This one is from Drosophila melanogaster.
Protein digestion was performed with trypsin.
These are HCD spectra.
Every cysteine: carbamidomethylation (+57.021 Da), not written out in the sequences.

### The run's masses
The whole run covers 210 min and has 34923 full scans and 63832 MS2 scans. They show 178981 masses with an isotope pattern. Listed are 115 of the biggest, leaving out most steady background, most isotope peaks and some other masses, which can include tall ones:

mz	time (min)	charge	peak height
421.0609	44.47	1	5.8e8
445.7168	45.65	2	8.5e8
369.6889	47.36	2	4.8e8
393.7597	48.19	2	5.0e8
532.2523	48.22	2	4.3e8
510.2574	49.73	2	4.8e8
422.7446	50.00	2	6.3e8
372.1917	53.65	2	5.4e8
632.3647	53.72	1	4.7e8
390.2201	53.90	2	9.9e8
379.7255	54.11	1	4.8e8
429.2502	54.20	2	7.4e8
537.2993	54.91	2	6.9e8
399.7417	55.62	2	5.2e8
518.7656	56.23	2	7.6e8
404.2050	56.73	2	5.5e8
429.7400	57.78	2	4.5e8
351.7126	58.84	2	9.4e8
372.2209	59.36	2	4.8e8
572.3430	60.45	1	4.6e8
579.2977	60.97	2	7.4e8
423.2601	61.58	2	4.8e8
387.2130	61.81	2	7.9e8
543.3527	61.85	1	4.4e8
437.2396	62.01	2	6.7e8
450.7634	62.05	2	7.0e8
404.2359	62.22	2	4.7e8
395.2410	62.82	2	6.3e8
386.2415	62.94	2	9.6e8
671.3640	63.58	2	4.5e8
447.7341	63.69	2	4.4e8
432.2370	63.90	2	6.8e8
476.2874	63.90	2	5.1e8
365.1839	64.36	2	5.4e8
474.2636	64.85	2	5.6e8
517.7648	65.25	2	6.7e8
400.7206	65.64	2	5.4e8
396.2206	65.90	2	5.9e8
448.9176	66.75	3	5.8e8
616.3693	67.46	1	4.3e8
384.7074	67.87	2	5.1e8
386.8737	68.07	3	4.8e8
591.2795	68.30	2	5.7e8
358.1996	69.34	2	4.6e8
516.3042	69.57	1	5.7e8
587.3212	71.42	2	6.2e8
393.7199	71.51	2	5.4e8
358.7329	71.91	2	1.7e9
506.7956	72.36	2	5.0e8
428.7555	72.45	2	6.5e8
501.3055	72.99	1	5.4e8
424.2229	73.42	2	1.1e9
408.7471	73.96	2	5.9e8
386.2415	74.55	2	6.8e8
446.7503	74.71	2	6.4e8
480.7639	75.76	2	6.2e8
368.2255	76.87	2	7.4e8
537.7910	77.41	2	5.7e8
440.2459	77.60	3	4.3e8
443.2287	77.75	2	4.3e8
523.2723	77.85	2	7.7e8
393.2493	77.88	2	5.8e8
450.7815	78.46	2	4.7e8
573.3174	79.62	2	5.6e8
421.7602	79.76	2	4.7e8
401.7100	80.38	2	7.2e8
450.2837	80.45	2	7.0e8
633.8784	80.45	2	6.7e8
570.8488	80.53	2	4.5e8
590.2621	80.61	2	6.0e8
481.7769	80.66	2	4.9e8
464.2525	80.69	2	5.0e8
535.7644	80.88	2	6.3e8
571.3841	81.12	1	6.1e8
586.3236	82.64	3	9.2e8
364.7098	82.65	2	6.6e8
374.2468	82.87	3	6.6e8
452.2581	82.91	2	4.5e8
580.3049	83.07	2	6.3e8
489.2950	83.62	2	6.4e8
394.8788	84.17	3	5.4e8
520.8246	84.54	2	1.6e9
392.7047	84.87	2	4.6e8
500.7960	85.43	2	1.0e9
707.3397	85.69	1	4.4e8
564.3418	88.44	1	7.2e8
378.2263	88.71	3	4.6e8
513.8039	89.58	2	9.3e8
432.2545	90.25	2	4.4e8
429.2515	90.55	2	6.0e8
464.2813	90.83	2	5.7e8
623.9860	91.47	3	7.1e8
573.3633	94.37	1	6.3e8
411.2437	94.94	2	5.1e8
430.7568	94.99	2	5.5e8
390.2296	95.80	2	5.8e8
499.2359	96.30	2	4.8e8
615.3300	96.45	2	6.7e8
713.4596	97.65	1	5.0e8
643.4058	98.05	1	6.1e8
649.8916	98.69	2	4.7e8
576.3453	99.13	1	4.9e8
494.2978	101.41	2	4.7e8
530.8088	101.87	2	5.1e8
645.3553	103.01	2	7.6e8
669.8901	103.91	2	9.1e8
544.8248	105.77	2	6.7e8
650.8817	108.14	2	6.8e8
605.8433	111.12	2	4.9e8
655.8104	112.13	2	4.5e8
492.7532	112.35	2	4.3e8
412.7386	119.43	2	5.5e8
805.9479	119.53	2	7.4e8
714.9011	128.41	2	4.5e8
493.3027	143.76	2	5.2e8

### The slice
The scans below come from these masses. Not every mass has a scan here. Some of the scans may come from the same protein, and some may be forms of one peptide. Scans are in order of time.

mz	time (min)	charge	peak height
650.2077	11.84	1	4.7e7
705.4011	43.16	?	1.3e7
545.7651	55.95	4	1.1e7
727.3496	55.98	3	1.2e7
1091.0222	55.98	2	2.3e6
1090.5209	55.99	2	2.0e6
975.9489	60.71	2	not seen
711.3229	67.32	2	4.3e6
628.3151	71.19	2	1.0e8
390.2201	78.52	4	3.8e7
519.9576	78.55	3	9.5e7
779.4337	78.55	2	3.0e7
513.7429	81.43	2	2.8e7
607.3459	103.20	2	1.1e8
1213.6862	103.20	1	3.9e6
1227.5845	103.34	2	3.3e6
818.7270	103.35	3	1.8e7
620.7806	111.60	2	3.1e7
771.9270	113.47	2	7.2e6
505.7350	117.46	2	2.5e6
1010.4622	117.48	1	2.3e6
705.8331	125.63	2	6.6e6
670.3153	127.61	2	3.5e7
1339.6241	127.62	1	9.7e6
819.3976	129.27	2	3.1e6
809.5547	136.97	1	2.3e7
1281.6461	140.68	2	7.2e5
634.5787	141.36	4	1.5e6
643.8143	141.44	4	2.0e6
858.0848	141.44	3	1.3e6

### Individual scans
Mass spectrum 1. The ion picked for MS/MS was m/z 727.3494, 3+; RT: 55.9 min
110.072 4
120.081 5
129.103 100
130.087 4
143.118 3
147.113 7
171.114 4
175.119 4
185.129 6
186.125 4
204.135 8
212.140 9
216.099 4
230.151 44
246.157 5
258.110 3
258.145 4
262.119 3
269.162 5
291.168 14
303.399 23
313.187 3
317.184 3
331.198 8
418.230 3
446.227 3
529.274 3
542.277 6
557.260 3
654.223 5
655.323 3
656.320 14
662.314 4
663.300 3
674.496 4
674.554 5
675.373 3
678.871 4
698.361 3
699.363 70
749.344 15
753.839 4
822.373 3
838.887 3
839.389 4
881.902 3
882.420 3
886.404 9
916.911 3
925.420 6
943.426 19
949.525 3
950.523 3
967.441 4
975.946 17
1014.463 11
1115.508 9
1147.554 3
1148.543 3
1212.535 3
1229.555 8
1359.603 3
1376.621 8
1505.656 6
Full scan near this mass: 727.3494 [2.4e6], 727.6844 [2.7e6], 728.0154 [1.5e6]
Candidate: TKTSSGIEFNTAGHSNQESGK 0.99
Protein: Voltage-dependent anion-selective channel (porin, Q94920)
Ion assignments:
110.072: imm. H
120.081: imm. F
129.103: y1-18
130.087: y1-17
143.118: int(GI-28)
147.113: y1
171.114: int(GI)
186.125: y2-18
204.135: y2
212.140: b2-18
216.099: int(NT)
230.151: b2
258.110: int(QE)
258.145: int(SGI)
262.119: int(FN)
291.168: y3
313.187: b3-18
317.184: int(KTS)
331.198: b3
418.230: b4
662.314: y6
675.373: b7
749.344: y7
881.902: y17^2
886.404: y8
916.911: y18-17^2
925.420: y18^2
943.426: y9
967.441: y19-17^2
975.946: y19^2
1014.463: y10
1115.508: y11
1212.535: y12-17
1229.555: y12
1359.603: y13-17
1376.621: y13
1505.656: y14

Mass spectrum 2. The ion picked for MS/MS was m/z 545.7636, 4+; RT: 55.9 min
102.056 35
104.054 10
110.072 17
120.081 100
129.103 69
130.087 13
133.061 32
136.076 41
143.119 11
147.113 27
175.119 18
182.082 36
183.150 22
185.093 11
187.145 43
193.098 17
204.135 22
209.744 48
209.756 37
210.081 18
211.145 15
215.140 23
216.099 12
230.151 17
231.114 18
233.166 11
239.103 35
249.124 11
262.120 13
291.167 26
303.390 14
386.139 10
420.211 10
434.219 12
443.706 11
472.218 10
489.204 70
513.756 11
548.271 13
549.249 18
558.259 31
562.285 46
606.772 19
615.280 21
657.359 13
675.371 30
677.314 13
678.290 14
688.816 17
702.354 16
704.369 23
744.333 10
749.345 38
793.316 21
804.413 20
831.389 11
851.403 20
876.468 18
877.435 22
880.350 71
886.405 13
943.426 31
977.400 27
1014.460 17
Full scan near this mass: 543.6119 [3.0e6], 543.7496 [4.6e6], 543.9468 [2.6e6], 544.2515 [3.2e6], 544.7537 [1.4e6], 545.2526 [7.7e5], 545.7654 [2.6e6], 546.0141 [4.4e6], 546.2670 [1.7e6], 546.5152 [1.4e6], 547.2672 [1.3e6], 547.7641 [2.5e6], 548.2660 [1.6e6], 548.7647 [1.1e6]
The same neutral mass as scan 1, in a different charge state and at about the same time. Shared peaks include scan 1's b7, y1, y2, y3, y7, y8, y9 and y10.
Candidate: TKTSSGIEFNTAGHSNQESGK 0.99
Protein: Voltage-dependent anion-selective channel (porin, Q94920)
Ion assignments:
102.056: imm. E
110.072: imm. H
120.081: imm. F
129.103: y1-18
130.087: y1-17
147.113: y1
204.135: y2
230.151: b2
291.167: y3
420.211: y4
443.706: y8^2
472.218: y9^2
548.271: y5
549.249: y11-18^2
558.259: y11^2
562.285: b6
606.772: y12-17^2
615.280: y12^2
657.359: b7-18
675.371: b7
688.816: y13^2
744.333: y14-18^2
749.345: y7
804.413: b8
886.405: y8
943.426: y9
1014.460: y10

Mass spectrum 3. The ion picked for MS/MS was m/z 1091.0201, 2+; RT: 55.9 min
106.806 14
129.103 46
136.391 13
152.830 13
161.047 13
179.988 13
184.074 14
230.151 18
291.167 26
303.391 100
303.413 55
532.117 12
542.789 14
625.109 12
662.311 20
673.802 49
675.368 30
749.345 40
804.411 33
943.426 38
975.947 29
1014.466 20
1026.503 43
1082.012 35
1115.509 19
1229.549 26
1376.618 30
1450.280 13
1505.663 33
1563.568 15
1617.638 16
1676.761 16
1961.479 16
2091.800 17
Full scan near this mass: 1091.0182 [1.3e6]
Candidate: TKTSSGIEFNTAGHSNQESGK at M+1 0.99
Protein: Voltage-dependent anion-selective channel (porin, Q94920)
Ion assignments:
129.103: y1-18
230.151: b2
291.167: y3
662.311: y6
675.368: b7
749.345: y7
804.411: b8
943.426: y9
975.947: y19^2
1014.466: y10
1082.012: precursor-17^2
1115.509: y11
1229.549: y12
1376.618: y13
1505.663: y14

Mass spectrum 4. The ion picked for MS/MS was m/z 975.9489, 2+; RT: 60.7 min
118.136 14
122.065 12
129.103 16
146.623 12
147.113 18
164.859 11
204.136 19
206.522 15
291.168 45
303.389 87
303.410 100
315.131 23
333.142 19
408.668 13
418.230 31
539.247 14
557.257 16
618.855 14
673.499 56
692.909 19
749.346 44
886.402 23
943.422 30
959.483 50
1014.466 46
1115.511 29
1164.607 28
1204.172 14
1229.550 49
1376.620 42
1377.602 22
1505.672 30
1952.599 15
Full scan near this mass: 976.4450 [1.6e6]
Relative to scan 2, this peptide measures about 229.14 Da lighter. Recurring here: that scan's y1, y2, y3, y7, y8, y9 and y10. Shifted by that mass: scan 2's b6 to 333.142 (b4 here).
Candidate: TSSGIEFNTAGHSNQESGK 0.99
Protein: Voltage-dependent anion-selective channel (porin, Q94920)
Ion assignments:
129.103: y1-18
147.113: y1
204.136: y2
291.168: y3
315.131: b4-18
333.142: b4
557.257: b6-18
749.346: y7
886.402: y8
943.422: y9
1014.466: y10
1115.511: y11
1229.550: y12
1376.620: y13
1505.672: y14

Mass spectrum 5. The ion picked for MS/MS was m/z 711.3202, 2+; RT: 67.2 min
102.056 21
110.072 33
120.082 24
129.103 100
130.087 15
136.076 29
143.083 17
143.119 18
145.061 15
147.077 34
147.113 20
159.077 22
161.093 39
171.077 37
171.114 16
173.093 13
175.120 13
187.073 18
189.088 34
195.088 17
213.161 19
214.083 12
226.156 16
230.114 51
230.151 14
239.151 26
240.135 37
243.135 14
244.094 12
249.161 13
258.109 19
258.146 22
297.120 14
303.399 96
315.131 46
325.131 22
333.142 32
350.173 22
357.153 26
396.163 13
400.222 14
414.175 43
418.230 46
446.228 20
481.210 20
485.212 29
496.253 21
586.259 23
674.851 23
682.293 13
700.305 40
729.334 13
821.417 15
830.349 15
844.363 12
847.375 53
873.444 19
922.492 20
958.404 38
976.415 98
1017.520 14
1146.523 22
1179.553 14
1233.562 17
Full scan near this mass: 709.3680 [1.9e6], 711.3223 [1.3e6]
Relative to scan 4, the neutral mass is about 529.26 Da lighter. The peaks in common include that scan's b4. Shifted by that mass: that scan's y8 to 357.153 (y3 here), y9 to 414.175 (y4 here), y10 to 485.212 (y5 here), y11 to 586.259 (y6 here), y12 to 700.305 (y7 here).
Candidate: TSSGIEFNTAGHSN 0.99
Protein: Voltage-dependent anion-selective channel (porin, Q94920)
Ion assignments:
102.056: imm. E
110.072: imm. H
120.082: imm. F
143.119: int(GI-28)
145.061: int(SG)
161.093: a2
171.077: b2-18
171.114: int(GI)
173.093: int(TA)
189.088: b2
195.088: int(GH)
230.114: int(TAG)
240.135: int(SGI-18)
243.135: int(IE)
258.109: b3-18
258.146: int(SGI)
315.131: b4-18
333.142: b4
357.153: y3
396.163: y4-18
414.175: y4
418.230: a5
446.228: b5
485.212: y5
586.259: y6
682.293: y7-18
700.305: y7
830.349: y8-17
847.375: y8
958.404: y9-18
976.415: y9
1146.523: y11
1233.562: y12

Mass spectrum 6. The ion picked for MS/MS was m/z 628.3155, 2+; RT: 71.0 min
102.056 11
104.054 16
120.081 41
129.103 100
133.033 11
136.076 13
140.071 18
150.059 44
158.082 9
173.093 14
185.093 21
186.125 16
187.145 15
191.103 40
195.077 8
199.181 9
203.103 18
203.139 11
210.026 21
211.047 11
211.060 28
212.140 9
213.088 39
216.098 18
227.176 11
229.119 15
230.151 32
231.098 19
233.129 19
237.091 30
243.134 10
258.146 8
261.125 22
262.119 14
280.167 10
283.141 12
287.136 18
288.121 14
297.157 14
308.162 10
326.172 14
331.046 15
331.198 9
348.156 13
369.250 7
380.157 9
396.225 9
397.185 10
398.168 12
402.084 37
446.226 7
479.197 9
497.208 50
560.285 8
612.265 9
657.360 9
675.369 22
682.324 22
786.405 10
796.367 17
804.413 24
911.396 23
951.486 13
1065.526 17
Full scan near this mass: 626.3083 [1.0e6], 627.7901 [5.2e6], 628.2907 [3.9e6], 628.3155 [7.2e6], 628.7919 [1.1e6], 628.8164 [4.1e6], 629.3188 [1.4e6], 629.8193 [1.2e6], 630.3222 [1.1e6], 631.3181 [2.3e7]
Relative to scan 2, the neutral mass is about 924.41 Da lighter. Recurring here: scan 2's b2, b7 and b8.
Candidate: TKTSSGIEFNTA 0.99
Protein: Voltage-dependent anion-selective channel (porin, Q94920)
Ion assignments:
102.056: imm. E
120.081: imm. F
173.093: y2-18
191.103: y2
212.140: b2-18
230.151: b2
258.146: int(SGI)
287.136: y3-18
288.121: y3-17
331.198: b3
657.360: b7-18
675.369: b7
786.405: b8-18
804.413: b8
951.486: b9
1065.526: b10

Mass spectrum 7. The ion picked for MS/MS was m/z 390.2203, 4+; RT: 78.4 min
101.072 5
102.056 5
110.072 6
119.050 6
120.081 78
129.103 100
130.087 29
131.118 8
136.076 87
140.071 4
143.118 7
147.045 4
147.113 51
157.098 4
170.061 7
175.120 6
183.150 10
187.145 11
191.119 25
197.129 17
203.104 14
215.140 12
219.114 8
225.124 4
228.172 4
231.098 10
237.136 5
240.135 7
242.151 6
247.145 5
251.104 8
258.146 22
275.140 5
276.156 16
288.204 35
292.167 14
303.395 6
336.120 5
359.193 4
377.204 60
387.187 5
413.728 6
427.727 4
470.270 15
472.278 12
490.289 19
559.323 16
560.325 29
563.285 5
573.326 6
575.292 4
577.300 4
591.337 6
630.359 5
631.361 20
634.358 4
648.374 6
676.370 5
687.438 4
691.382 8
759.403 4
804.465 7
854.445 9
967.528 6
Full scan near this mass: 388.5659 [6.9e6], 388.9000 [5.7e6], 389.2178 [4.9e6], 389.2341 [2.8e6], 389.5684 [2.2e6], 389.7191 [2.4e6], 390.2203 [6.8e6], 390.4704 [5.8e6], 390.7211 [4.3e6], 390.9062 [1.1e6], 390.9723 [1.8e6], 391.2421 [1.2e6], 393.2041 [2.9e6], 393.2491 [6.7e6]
Candidate: YKVKDYGLTLTEK 0.99
Protein: Voltage-dependent anion-selective channel (porin, Q94920)
Ion assignments:
102.056: imm. E
129.103: y1-18
130.087: y1-17
136.076: imm. Y
147.113: y1
237.136: y4-17^2
258.146: y2-18
275.140: b2-17
276.156: y2
292.167: b2
336.120: int(DYG)
359.193: y3-18
377.204: y3
427.727: b7^2
472.278: y4-18
490.289: y4
573.326: y5-18
591.337: y5
634.358: b5
854.445: b7
967.528: b8

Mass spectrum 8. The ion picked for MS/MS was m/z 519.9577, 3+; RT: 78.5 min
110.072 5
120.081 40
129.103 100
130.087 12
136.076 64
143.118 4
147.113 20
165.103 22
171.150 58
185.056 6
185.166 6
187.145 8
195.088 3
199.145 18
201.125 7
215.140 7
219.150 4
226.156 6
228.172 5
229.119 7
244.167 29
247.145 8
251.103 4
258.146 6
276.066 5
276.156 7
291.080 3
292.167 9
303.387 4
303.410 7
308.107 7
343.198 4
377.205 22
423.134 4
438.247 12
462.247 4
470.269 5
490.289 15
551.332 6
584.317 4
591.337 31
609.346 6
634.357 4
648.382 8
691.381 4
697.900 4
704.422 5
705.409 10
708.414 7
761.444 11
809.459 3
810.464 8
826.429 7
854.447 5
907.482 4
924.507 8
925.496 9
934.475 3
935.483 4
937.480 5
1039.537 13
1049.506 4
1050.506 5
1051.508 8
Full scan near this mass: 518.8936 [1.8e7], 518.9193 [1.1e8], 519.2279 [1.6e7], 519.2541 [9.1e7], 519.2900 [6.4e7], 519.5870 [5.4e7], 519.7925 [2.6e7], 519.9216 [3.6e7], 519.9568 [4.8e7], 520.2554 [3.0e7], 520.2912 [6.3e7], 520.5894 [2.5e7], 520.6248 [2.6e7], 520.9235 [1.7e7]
Same neutral mass as scan 7, at another charge and at about the same time. Recurring here: that scan's b2, b5, b7, y1, y2, y3, y4 and y5.
Candidate: YKVKDYGLTLTEK 0.99
Protein: Voltage-dependent anion-selective channel (porin, Q94920)
Ion assignments:
129.103: y1-18
130.087: y1-17
136.076: imm. Y
147.113: y1
258.146: y2-18
276.156: y2
292.167: b2
343.198: int(VKD)
377.205: y3
490.289: y4
584.317: y10^2
591.337: y5
634.357: b5
697.900: y12^2
704.422: y6
761.444: y7
854.447: b7
907.482: y8-17
924.507: y8
1039.537: y9
Another precursor seems to contribute: VVFCDGGDGPLGHPK (3+, m/z 518.92): b2 199.145, y2 244.167, y4 438.247, y5 551.332, y6 648.382, y7 705.409, y10 934.475, y11 1049.506

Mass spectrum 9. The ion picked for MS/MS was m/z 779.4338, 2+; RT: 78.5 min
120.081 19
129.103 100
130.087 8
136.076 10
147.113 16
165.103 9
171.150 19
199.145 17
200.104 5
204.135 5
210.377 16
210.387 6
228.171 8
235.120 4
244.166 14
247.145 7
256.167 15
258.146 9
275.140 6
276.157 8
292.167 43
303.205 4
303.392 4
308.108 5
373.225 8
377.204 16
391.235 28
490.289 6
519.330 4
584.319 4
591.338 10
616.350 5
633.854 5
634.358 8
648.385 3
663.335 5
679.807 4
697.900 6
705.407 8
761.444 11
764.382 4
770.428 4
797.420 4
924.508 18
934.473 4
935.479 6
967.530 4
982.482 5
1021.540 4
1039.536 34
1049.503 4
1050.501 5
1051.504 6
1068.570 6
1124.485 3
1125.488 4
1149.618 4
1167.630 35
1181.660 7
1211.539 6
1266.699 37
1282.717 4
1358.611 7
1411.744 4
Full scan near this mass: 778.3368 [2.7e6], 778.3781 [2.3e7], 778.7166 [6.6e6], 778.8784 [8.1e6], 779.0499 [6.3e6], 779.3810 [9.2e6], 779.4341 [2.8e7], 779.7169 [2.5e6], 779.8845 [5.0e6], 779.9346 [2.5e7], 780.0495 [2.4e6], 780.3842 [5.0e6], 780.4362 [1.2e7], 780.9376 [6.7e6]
The same neutral mass as scan 7, in a different charge state and at about the same time. Recurring here: scan 7's b2, b5, b8, y1, y2, y3, y4 and y5.
Candidate: YKVKDYGLTLTEK 0.99
Protein: Voltage-dependent anion-selective channel (porin, Q94920)
Ion assignments:
129.103: y1-18
130.087: y1-17
136.076: imm. Y
147.113: y1
228.171: int(KV)
258.146: y2-18
275.140: b2-17
276.157: y2
292.167: b2
373.225: b3-18
377.204: y3
391.235: b3
490.289: y4
519.330: b4
584.319: y10^2
591.338: y5
616.350: b5-18
633.854: y11^2
634.358: b5
697.900: y12^2
761.444: y7
770.428: precursor-18^2
797.420: b6
924.508: y8
967.530: b8
1039.536: y9
1068.570: b9
1149.618: y10-18
1167.630: y10
1181.660: b10
1266.699: y11
1282.717: b11
1411.744: b12
Another precursor seems to contribute: VVFCDGGDGPLGHPK (2+, m/z 777.88): b2 199.145, y2 244.166, y6 648.385, y7 705.407, y10 934.473, y11 1049.503

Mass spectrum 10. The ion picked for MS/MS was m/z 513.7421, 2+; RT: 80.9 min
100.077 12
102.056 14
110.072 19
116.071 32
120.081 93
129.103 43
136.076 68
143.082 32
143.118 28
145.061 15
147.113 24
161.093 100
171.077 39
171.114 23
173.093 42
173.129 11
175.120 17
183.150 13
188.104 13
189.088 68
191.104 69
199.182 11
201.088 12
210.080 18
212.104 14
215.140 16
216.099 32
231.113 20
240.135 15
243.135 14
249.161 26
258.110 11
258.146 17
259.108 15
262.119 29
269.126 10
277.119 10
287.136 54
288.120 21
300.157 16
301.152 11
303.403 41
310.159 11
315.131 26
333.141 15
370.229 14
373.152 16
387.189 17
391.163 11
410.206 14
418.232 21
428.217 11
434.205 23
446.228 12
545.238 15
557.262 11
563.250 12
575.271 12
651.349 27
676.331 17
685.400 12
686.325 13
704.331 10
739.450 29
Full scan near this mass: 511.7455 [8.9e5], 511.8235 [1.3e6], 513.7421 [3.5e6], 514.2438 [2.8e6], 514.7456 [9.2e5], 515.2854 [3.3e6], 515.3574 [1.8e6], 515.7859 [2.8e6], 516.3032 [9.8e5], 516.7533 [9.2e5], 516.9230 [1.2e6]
Compared with scan 6, this peptide measures about 229.15 Da lighter. The peaks in common include scan 6's y2. Shifted by that mass: scan 6's b7 to 446.228 (b5 here), b8 to 575.271 (b6 here).
Candidate: TSSGIEFNTA 0.99
Protein: Voltage-dependent anion-selective channel (porin, Q94920)
Ion assignments:
102.056: imm. E
120.081: imm. F
143.118: int(GI-28)
145.061: int(SG)
161.093: a2
171.077: b2-18
171.114: int(GI)
173.093: y2-18
188.104: int(NT-28)
189.088: b2
191.104: y2
215.140: int(IE-28)
216.099: int(NT)
240.135: int(SGI-18)
243.135: int(IE)
258.110: b3-18
258.146: int(SGI)
259.108: int(EF-18)
262.119: int(FN)
277.119: int(EF)
287.136: y3-18
288.120: y3-17
300.157: int(GIE)
315.131: b4-18
333.141: b4
373.152: int(EFN-18)
387.189: int(SGIE)
391.163: int(EFN)
418.232: a5
428.217: b5-18
434.205: y4-18
446.228: b5
557.262: b6-18
563.250: y5-18
575.271: b6
676.331: y6-18
704.331: b7-18

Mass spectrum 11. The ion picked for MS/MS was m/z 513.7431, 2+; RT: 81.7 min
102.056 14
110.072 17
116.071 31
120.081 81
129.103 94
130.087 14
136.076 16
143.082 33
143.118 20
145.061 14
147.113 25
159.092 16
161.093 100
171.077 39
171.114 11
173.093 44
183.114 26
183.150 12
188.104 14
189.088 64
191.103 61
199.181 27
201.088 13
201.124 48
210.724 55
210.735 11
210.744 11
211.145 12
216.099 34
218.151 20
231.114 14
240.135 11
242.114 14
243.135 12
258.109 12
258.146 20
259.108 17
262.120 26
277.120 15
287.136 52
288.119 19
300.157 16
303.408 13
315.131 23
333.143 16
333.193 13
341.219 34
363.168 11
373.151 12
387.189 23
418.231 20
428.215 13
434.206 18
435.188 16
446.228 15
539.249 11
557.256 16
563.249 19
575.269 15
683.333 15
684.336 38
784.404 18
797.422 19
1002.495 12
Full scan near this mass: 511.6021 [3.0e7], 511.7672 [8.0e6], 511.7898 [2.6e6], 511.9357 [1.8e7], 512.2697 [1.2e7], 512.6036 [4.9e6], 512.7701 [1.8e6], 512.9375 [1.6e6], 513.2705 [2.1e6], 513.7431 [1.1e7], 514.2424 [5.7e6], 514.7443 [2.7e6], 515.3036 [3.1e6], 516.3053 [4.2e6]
Same precursor as scan 10. Shared peaks include scan 10's b2, b4, b5, b6 and y2.
Candidate: TSSGIEFNTA 0.99
Protein: Voltage-dependent anion-selective channel (porin, Q94920)
Ion assignments:
102.056: imm. E
120.081: imm. F
161.093: a2
171.077: b2-18
173.093: y2-18
189.088: b2
191.103: y2
240.135: int(SGI-18)
258.109: b3-18
258.146: int(SGI)
287.136: y3-18
288.119: y3-17
300.157: int(GIE)
315.131: b4-18
333.143: b4
363.168: int(FNT)
387.189: int(SGIE)
418.231: a5
428.215: b5-18
434.206: y4-18
435.188: y4-17
446.228: b5
557.256: b6-18
563.249: y5-18
575.269: b6

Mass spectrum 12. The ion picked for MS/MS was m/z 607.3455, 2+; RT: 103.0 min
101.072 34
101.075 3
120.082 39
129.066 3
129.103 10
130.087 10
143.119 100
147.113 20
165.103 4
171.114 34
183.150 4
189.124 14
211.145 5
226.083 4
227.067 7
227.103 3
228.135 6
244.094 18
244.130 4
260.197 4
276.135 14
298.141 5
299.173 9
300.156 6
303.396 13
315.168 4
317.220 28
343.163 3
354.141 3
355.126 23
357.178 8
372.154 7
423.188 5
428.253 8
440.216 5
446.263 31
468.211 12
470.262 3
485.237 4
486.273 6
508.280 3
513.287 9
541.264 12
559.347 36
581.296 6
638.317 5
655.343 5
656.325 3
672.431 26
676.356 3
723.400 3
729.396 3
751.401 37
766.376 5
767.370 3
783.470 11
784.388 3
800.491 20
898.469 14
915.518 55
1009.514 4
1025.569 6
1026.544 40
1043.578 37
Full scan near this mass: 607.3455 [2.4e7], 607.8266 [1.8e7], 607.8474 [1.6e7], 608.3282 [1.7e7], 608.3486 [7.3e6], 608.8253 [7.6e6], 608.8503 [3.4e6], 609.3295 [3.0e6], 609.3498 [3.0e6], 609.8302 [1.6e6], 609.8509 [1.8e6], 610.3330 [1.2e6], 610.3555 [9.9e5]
Candidate: AVQDQLLEGLK 0.99
Protein: Voltage-dependent anion-selective channel (porin, Q94920)
Ion assignments:
101.072: imm. Q
129.103: y1-18
130.087: y1-17
143.119: a2
147.113: y1
171.114: b2
228.135: int(VQ)
244.094: int(QD)
260.197: y2
299.173: b3
300.156: int(LEG)
317.220: y3
343.163: int(VQD)
357.178: int(DQL)
372.154: int(QDQ)
428.253: y4-18
446.263: y4
470.262: int(DQLL)
485.237: int(QDQL)
513.287: y9-18^2
559.347: y5
638.317: b6-17
655.343: b6
672.431: y6
751.401: b7-17
783.470: y7-17
800.491: y7
915.518: y8
1025.569: y9-18
1026.544: y9-17
1043.578: y9

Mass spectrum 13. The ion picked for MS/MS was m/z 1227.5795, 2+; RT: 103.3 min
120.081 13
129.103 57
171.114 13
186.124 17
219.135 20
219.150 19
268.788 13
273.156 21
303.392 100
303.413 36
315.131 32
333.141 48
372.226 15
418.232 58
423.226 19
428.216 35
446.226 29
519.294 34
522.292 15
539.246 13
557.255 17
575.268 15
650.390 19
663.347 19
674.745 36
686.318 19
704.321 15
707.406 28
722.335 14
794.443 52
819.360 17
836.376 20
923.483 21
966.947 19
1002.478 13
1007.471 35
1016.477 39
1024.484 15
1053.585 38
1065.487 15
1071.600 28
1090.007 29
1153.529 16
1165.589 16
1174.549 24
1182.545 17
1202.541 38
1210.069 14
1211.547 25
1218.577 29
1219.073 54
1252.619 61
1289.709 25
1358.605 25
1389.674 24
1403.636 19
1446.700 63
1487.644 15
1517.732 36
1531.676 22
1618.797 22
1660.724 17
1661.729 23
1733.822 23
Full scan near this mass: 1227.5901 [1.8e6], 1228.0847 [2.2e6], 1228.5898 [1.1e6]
Relative to scan 4, the neutral mass is about 503.26 Da heavier. The peaks in common include that scan's b4. Moved by the same mass: scan 4's y1 to 650.390 (y6 here), y2 to 707.406 (y7 here), y3 to 794.443 (y8 here), y7 to 1252.619 (y12 here), y8 to 1389.674 (y13 here).
Candidate: TSSGIEFNTAGHSNQESGKVFGSL 0.99
Protein: Voltage-dependent anion-selective channel (porin, Q94920)
Ion assignments:
120.081: imm. F
171.114: int(GI)
186.124: int(GK)
219.135: y2
273.156: int(SGK)
315.131: b4-18
333.141: b4
372.226: int(SGKV)
418.232: a5
423.226: y4
428.216: b5-18
446.226: b5
522.292: y5
557.255: b6-18
575.268: b6
650.390: y6
704.321: b7-18
707.406: y7
722.335: b7
794.443: y8
819.360: b8-17
836.376: b8
923.483: y9
966.947: b19^2
1007.471: b20-18^2
1016.477: b20^2
1065.487: b11
1090.007: b21^2
1153.529: b23-17^2
1165.589: y11
1174.549: a12
1202.541: b12
1218.577: precursor-18^2
1219.073: precursor-17^2
1252.619: y12
1389.674: y13
1403.636: b14
1446.700: y14
1517.732: y15
1531.676: b15
1618.797: y16
1660.724: b16
1661.729: b16 isotope

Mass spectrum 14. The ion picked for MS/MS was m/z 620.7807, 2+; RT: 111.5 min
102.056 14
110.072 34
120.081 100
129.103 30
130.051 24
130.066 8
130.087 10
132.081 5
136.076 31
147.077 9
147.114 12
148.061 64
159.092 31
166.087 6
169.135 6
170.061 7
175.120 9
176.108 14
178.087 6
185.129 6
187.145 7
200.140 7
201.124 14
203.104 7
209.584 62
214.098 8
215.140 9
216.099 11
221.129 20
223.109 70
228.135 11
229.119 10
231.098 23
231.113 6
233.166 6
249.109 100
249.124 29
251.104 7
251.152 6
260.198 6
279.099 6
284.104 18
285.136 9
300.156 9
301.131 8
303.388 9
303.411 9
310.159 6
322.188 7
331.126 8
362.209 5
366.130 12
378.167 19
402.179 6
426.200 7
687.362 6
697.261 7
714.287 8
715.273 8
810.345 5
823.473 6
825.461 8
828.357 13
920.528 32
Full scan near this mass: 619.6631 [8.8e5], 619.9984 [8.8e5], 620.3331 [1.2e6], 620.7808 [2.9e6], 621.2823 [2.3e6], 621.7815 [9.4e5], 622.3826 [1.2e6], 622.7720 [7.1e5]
Candidate: WNTDNTLFTE 0.70
Protein: Voltage-dependent anion-selective channel (porin, Q94920), if the peptide is right
Ion assignments:
102.056: imm. E
120.081: imm. F
130.051: y1-18
148.061: y1
159.092: imm. W
231.098: y2-18
249.109: y2
284.104: b2-17
301.131: b2
331.126: int(NTD)
362.209: int(TLF)
378.167: y3-18
402.179: b3
714.287: b6-18
715.273: b6-17
828.357: b7-17

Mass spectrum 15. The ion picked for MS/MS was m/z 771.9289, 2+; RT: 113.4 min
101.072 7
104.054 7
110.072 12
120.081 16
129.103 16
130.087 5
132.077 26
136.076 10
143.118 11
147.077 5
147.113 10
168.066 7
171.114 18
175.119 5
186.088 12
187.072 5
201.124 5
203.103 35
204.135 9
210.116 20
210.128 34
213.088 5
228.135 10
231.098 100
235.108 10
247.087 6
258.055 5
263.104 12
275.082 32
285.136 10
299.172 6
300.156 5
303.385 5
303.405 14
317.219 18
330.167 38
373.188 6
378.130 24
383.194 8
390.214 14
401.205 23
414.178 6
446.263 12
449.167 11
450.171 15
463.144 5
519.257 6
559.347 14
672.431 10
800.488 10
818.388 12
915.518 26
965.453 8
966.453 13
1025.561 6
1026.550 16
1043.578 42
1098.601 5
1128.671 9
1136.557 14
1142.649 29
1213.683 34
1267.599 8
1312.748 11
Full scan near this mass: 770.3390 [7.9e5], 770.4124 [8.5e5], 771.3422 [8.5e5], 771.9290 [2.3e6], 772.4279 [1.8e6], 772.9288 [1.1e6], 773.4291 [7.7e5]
Relative to scan 12, this peptide measures about 329.17 Da heavier. The peaks in common include that scan's y1, y3, y4, y5, y6, y7, y8 and y9.
Candidate: TEVAVQDQLLEGLK 0.99
Protein: Voltage-dependent anion-selective channel (porin, Q94920)
Ion assignments:
101.072: imm. Q
129.103: y1-18
130.087: y1-17
143.118: int(VA-28)
147.113: y1
171.114: int(VA)
187.072: int(EG)
203.103: a2
213.088: b2-18
228.135: int(VQ)
231.098: b2
299.172: int(AVQ)
300.156: int(EVA)
317.219: y3
330.167: b3
383.194: b4-18
401.205: b4
446.263: y4
559.347: y5
672.431: y6
800.488: y7
915.518: y8
1025.561: y9-18
1026.550: y9-17
1043.578: y9
1142.649: y10
1213.683: y11
1312.748: y12

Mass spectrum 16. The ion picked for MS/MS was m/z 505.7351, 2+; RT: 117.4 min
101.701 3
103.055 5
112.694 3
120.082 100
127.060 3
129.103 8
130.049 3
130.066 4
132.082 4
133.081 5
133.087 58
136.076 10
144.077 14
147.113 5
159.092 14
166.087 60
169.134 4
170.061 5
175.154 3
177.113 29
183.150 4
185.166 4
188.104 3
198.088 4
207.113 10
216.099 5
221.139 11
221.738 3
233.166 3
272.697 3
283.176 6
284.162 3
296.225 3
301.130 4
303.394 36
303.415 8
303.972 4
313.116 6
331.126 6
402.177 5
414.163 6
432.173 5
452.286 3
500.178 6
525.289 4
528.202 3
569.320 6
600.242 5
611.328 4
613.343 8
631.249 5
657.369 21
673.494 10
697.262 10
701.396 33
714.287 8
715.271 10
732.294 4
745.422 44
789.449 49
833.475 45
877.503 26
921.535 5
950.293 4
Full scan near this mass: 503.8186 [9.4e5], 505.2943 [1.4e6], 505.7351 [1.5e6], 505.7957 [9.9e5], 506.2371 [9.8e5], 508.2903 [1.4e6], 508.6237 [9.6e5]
Candidate: WNTDNTLF 0.95
Protein: Voltage-dependent anion-selective channel (porin, Q94920)
Ion assignments:
120.082: imm. F
159.092: imm. W
166.087: y1
301.130: b2
313.116: int(NTD-18)
331.126: int(NTD)
402.177: b3
432.173: int(TDNT)
500.178: b4-17
631.249: b5
714.287: b6-18
715.271: b6-17
732.294: b6

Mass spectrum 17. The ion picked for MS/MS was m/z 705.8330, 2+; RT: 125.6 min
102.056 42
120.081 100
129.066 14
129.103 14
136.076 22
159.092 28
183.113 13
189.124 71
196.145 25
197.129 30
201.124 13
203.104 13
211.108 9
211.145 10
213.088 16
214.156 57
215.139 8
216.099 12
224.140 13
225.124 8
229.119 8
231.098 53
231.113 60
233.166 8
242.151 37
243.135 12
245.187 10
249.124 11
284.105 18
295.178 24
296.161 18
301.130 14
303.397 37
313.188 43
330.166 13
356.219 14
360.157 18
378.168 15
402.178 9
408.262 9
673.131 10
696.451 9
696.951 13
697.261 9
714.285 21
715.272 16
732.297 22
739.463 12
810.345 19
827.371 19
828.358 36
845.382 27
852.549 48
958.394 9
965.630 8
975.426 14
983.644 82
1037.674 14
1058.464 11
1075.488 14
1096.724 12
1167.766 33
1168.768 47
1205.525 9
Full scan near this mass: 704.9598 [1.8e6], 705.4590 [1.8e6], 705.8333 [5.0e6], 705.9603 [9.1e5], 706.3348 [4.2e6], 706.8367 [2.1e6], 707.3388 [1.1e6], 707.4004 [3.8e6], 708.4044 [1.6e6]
Compared with scan 16, this peptide measures about 400.20 Da heavier. Shared peaks include scan 16's b2, b3 and b6.
Candidate: WNTDNTLFTEVA 0.90
Protein: Voltage-dependent anion-selective channel (porin, Q94920)
Ion assignments:
102.056: imm. E
120.081: imm. F
159.092: imm. W
189.124: y2
284.105: b2-17
301.130: b2
330.166: int(TEV)
360.157: int(FTE-18)
378.168: int(FTE)
402.178: b3
714.285: b6-18
715.272: b6-17
732.297: b6
827.371: b7-18
828.358: b7-17
845.382: b7
975.426: b8-17
1075.488: b9-18
1205.525: b10-17

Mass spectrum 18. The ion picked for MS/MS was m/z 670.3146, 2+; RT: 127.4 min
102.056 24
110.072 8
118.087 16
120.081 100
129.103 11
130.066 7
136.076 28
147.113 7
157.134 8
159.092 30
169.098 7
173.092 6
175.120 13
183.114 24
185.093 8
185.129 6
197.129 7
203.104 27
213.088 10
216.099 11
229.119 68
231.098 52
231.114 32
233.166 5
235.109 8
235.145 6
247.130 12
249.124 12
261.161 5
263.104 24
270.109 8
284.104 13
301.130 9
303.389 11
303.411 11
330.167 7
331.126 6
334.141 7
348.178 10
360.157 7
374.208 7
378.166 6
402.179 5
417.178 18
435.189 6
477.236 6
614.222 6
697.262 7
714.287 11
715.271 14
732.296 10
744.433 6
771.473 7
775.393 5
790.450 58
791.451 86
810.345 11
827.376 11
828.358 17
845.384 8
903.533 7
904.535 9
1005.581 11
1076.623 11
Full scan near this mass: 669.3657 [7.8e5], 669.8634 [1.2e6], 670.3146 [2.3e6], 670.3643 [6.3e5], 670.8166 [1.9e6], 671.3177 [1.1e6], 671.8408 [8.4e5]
Compared with scan 17, the neutral mass is about 71.04 Da lighter. The peaks in common include scan 17's b2, b3, b6 and b7. Shifted by that mass: scan 17's y2 to 118.087 (y1 here).
Candidate: WNTDNTLFTEV 0.99
Protein: Voltage-dependent anion-selective channel (porin, Q94920)
Ion assignments:
102.056: imm. E
118.087: y1
120.081: imm. F
159.092: imm. W
229.119: y2-18
247.130: y2
284.104: b2-17
301.130: b2
330.167: y3-18
331.126: int(NTD)
348.178: y3
360.157: int(FTE-18)
378.166: int(FTE)
402.179: b3
477.236: y4-18
614.222: b5-17
714.287: b6-18
715.271: b6-17
732.296: b6
827.376: b7-18
828.358: b7-17
845.384: b7

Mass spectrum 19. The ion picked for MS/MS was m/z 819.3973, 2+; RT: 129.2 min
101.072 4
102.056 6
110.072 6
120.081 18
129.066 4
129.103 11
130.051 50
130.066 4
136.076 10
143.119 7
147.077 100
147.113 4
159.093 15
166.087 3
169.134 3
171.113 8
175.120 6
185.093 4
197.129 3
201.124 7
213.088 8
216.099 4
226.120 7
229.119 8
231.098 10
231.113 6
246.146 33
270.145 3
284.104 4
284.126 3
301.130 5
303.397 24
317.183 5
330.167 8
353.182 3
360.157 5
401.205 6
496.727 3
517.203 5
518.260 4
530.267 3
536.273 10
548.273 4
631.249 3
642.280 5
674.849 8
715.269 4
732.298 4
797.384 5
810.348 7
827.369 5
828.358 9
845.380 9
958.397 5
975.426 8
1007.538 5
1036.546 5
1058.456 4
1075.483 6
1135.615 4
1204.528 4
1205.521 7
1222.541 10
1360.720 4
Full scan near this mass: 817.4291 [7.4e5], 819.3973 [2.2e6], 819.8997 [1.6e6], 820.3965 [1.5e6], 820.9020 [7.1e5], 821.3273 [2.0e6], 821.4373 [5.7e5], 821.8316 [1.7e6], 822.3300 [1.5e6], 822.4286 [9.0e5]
Compared with scan 17, the neutral mass is about 227.13 Da heavier. Shared peaks include scan 17's b2, b6 and b7.
Candidate: WNTDNTLFTEVAVQ 0.99
Protein: Voltage-dependent anion-selective channel (porin, Q94920)
Ion assignments:
101.072: imm. Q
102.056: imm. E
120.081: imm. F
129.066: y1-18
130.051: y1-17
143.119: int(VA-28)
147.077: y1
159.093: imm. W
171.113: int(VA)
213.088: int(TE-18)
216.099: int(NT)
229.119: y2-17
231.098: int(TE)
246.146: y2
284.104: b2-17
301.130: b2
317.183: y3
330.167: int(TEV)
401.205: int(TEVA)
517.203: b4
631.249: b5
715.269: b6-17
732.298: b6
827.369: b7-18
828.358: b7-17
845.380: b7
975.426: b8-17
1007.538: y9
1075.483: b9-18
1204.528: b10-18
1205.521: b10-17
1222.541: b10

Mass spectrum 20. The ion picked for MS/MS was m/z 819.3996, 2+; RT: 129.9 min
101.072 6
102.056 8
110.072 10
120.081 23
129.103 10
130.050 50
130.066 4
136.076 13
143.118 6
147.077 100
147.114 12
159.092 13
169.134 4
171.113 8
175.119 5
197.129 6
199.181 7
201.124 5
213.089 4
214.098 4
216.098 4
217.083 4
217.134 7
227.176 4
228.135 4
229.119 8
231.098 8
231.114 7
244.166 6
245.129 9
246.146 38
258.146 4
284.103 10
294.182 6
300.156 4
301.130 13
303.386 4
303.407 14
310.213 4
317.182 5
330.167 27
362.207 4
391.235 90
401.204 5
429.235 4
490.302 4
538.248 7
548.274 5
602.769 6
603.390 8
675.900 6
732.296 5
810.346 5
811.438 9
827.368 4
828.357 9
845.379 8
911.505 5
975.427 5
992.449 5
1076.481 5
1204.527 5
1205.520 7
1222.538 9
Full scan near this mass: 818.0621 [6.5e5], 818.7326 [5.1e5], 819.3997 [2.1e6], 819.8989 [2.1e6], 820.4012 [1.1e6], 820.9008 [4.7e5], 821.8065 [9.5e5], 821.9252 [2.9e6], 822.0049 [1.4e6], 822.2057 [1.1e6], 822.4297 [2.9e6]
Same precursor as scan 19. The peaks in common include that scan's b2, b6, b7, b10, y1, y2 and y3.
Candidate: WNTDNTLFTEVAVQ 0.99
Protein: Voltage-dependent anion-selective channel (porin, Q94920)
Ion assignments:
101.072: imm. Q
102.056: imm. E
120.081: imm. F
130.050: y1-17
143.118: int(VA-28)
147.077: y1
159.092: imm. W
171.113: int(VA)
213.089: int(TE-18)
216.098: int(NT)
217.083: int(TD)
228.135: y2-18
229.119: y2-17
231.098: int(TE)
246.146: y2
284.103: b2-17
300.156: y3-17
301.130: b2
317.182: y3
330.167: int(TEV)
362.207: int(TLF)
401.204: int(TEVA)
732.296: b6
827.368: b7-18
828.357: b7-17
845.379: b7
975.427: b8-17
992.449: b8
1076.481: b9-17
1204.527: b10-18
1205.520: b10-17
1222.538: b10

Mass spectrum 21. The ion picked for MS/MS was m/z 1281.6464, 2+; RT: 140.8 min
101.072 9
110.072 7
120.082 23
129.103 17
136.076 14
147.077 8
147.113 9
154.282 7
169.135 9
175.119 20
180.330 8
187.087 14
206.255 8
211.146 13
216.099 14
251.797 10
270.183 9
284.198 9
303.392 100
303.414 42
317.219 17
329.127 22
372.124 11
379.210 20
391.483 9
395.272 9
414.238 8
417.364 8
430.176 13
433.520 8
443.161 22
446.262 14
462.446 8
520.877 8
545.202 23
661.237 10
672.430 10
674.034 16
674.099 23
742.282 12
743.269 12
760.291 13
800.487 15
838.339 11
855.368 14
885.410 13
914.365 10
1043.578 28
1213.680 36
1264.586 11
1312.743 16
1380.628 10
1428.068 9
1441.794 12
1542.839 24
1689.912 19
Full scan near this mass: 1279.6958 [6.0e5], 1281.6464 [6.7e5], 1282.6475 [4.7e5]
Against scan 15, this peptide measures about 1019.43 Da heavier. Shared peaks include that scan's y1, y3, y4, y6, y7, y9, y11 and y12.
Candidate: (fo)-WNTDNTLFTEVAVQDQLLEGLK 0.90
Protein: Voltage-dependent anion-selective channel (porin, Q94920)
Ion assignments:
101.072: imm. Q
120.082: imm. F
129.103: y1-18
147.113: y1
187.087: a1
270.183: int(VAV)
317.219: y3
329.127: b2
430.176: b3
446.262: y4
545.202: b4
672.430: y6
742.282: b6-18
743.269: b6-17
760.291: b6
800.487: y7
855.368: b7-18
1043.578: y9
1213.680: y11
1312.743: y12
1441.794: y13
1542.839: y14
1689.912: y15

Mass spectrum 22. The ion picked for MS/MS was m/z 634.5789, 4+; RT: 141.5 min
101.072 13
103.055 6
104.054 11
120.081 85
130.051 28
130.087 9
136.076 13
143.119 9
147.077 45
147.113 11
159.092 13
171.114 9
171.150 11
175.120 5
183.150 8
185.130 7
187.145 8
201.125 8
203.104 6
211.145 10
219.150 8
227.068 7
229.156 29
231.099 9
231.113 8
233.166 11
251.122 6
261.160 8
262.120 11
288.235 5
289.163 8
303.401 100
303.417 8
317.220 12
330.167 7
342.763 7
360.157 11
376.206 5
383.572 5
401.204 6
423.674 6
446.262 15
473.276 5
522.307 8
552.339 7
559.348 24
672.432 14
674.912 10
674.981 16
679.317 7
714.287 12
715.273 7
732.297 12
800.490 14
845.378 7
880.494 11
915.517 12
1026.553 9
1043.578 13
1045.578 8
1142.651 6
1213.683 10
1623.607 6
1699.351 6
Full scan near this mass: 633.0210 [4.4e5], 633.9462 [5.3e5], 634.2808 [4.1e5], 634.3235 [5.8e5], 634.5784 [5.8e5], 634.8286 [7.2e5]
Candidate: WNTDNTLFTEVAVQDQLLEGLK at M+1 0.99
Protein: Voltage-dependent anion-selective channel (porin, Q94920)
Ion assignments:
101.072: imm. Q
120.081: imm. F
130.087: y1-17
147.113: y1
159.092: imm. W
317.220: y3
330.167: int(TEV)
401.204: int(TEVA)
446.262: y4
559.348: y5
672.432: y6
714.287: b6-18
715.273: b6-17
732.297: b6
800.490: y7
845.378: b7
915.517: y8
1026.553: y9-17
1043.578: y9
1142.651: y10
1213.683: y11

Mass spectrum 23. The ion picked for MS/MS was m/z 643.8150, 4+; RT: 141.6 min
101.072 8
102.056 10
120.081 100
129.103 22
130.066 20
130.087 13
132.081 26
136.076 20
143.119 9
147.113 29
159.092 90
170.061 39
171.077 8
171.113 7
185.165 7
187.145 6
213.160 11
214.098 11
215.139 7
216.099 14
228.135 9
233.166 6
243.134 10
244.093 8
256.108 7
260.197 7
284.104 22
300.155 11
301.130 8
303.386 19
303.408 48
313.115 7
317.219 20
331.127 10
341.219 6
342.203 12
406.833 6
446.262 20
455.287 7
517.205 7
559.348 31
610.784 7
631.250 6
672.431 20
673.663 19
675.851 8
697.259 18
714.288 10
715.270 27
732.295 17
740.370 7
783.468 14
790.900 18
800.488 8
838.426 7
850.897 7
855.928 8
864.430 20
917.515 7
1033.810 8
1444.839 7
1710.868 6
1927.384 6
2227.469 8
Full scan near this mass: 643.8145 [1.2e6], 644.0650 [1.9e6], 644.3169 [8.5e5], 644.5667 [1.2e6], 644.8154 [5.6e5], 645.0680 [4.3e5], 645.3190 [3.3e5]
Relative to scan 21, this peptide measures about 9.95 Da heavier. The peaks in common include that scan's y1, y3, y4, y6 and y7.
Candidate: WNTDNTLFTEVAVQDQLLEGLK with a calcium ion in place of two protons (+37.947 Da) (unlocalised) 0.90
Protein: Voltage-dependent anion-selective channel (porin, Q94920)
Ion assignments:
101.072: imm. Q
102.056: imm. E
120.081: imm. F
129.103: y1-18
130.087: y1-17
143.119: int(VA-28)
147.113: y1
159.092: imm. W
171.113: int(VA)
187.145: int(TL-28)
215.139: int(TL)
216.099: int(NT)
228.135: int(VQ)
243.134: int(LE)
260.197: y2
284.104: b2-17
300.155: int(EVA)
301.130: b2
313.115: int(NTD-18)
317.219: y3
331.127: int(NTD)
446.262: y4
517.205: b4
559.348: y5
631.250: b5
672.431: y6
675.851: y12^2
714.288: b6-18
715.270: b6-17
732.295: b6
740.370: y13^2
783.468: y7-17
790.900: y14^2
800.488: y7
864.430: y15^2

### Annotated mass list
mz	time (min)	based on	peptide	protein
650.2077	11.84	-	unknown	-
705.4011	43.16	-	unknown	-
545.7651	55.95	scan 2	TKTSSGIEFNTAGHSNQESGK	porin
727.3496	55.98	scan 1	TKTSSGIEFNTAGHSNQESGK	porin
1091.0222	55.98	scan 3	TKTSSGIEFNTAGHSNQESGK at M+1	porin
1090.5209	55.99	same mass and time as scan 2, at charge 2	TKTSSGIEFNTAGHSNQESGK	porin
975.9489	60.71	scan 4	TSSGIEFNTAGHSNQESGK	porin
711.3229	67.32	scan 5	TSSGIEFNTAGHSN	porin
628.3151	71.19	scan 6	TKTSSGIEFNTA	porin
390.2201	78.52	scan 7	YKVKDYGLTLTEK	porin
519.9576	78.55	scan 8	YKVKDYGLTLTEK	porin
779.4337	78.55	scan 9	YKVKDYGLTLTEK	porin
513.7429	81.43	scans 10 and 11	TSSGIEFNTA	porin
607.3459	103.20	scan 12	AVQDQLLEGLK	porin
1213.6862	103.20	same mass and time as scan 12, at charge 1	AVQDQLLEGLK	porin
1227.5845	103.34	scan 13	TSSGIEFNTAGHSNQESGKVFGSL	porin
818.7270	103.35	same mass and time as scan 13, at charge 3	TSSGIEFNTAGHSNQESGKVFGSL	porin
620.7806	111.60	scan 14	WNTDNTLFTE (uncertain)	porin, if the peptide is right
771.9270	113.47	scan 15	TEVAVQDQLLEGLK	porin
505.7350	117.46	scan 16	WNTDNTLF	porin
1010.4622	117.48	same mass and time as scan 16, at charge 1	WNTDNTLF	porin
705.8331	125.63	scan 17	WNTDNTLFTEVA	porin
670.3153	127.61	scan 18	WNTDNTLFTEV	porin
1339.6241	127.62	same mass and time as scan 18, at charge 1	WNTDNTLFTEV	porin
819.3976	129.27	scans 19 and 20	WNTDNTLFTEVAVQ	porin
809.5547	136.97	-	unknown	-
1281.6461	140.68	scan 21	(fo)-WNTDNTLFTEVAVQDQLLEGLK	porin
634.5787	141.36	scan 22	WNTDNTLFTEVAVQDQLLEGLK at M+1	porin
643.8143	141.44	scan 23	WNTDNTLFTEVAVQDQLLEGLK with a calcium ion in place of two protons (+37.947 Da) (unlocalised)	porin
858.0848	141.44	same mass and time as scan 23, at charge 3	WNTDNTLFTEVAVQDQLLEGLK with a calcium ion in place of two protons (+37.947 Da); the site is not settled	porin

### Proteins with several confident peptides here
- Scans 1, 2, 3, 4, 5, 6, 7, 8, 9, 10, 11, 12, 13, 15, 16, 17, 18, 19, 20, 21, 22 and 23: 14 peptides of Voltage-dependent anion-selective channel (porin, Q94920). These scans cover residues 32-57 and 61-95 of its 282 residues. Scan 14 may belong here too.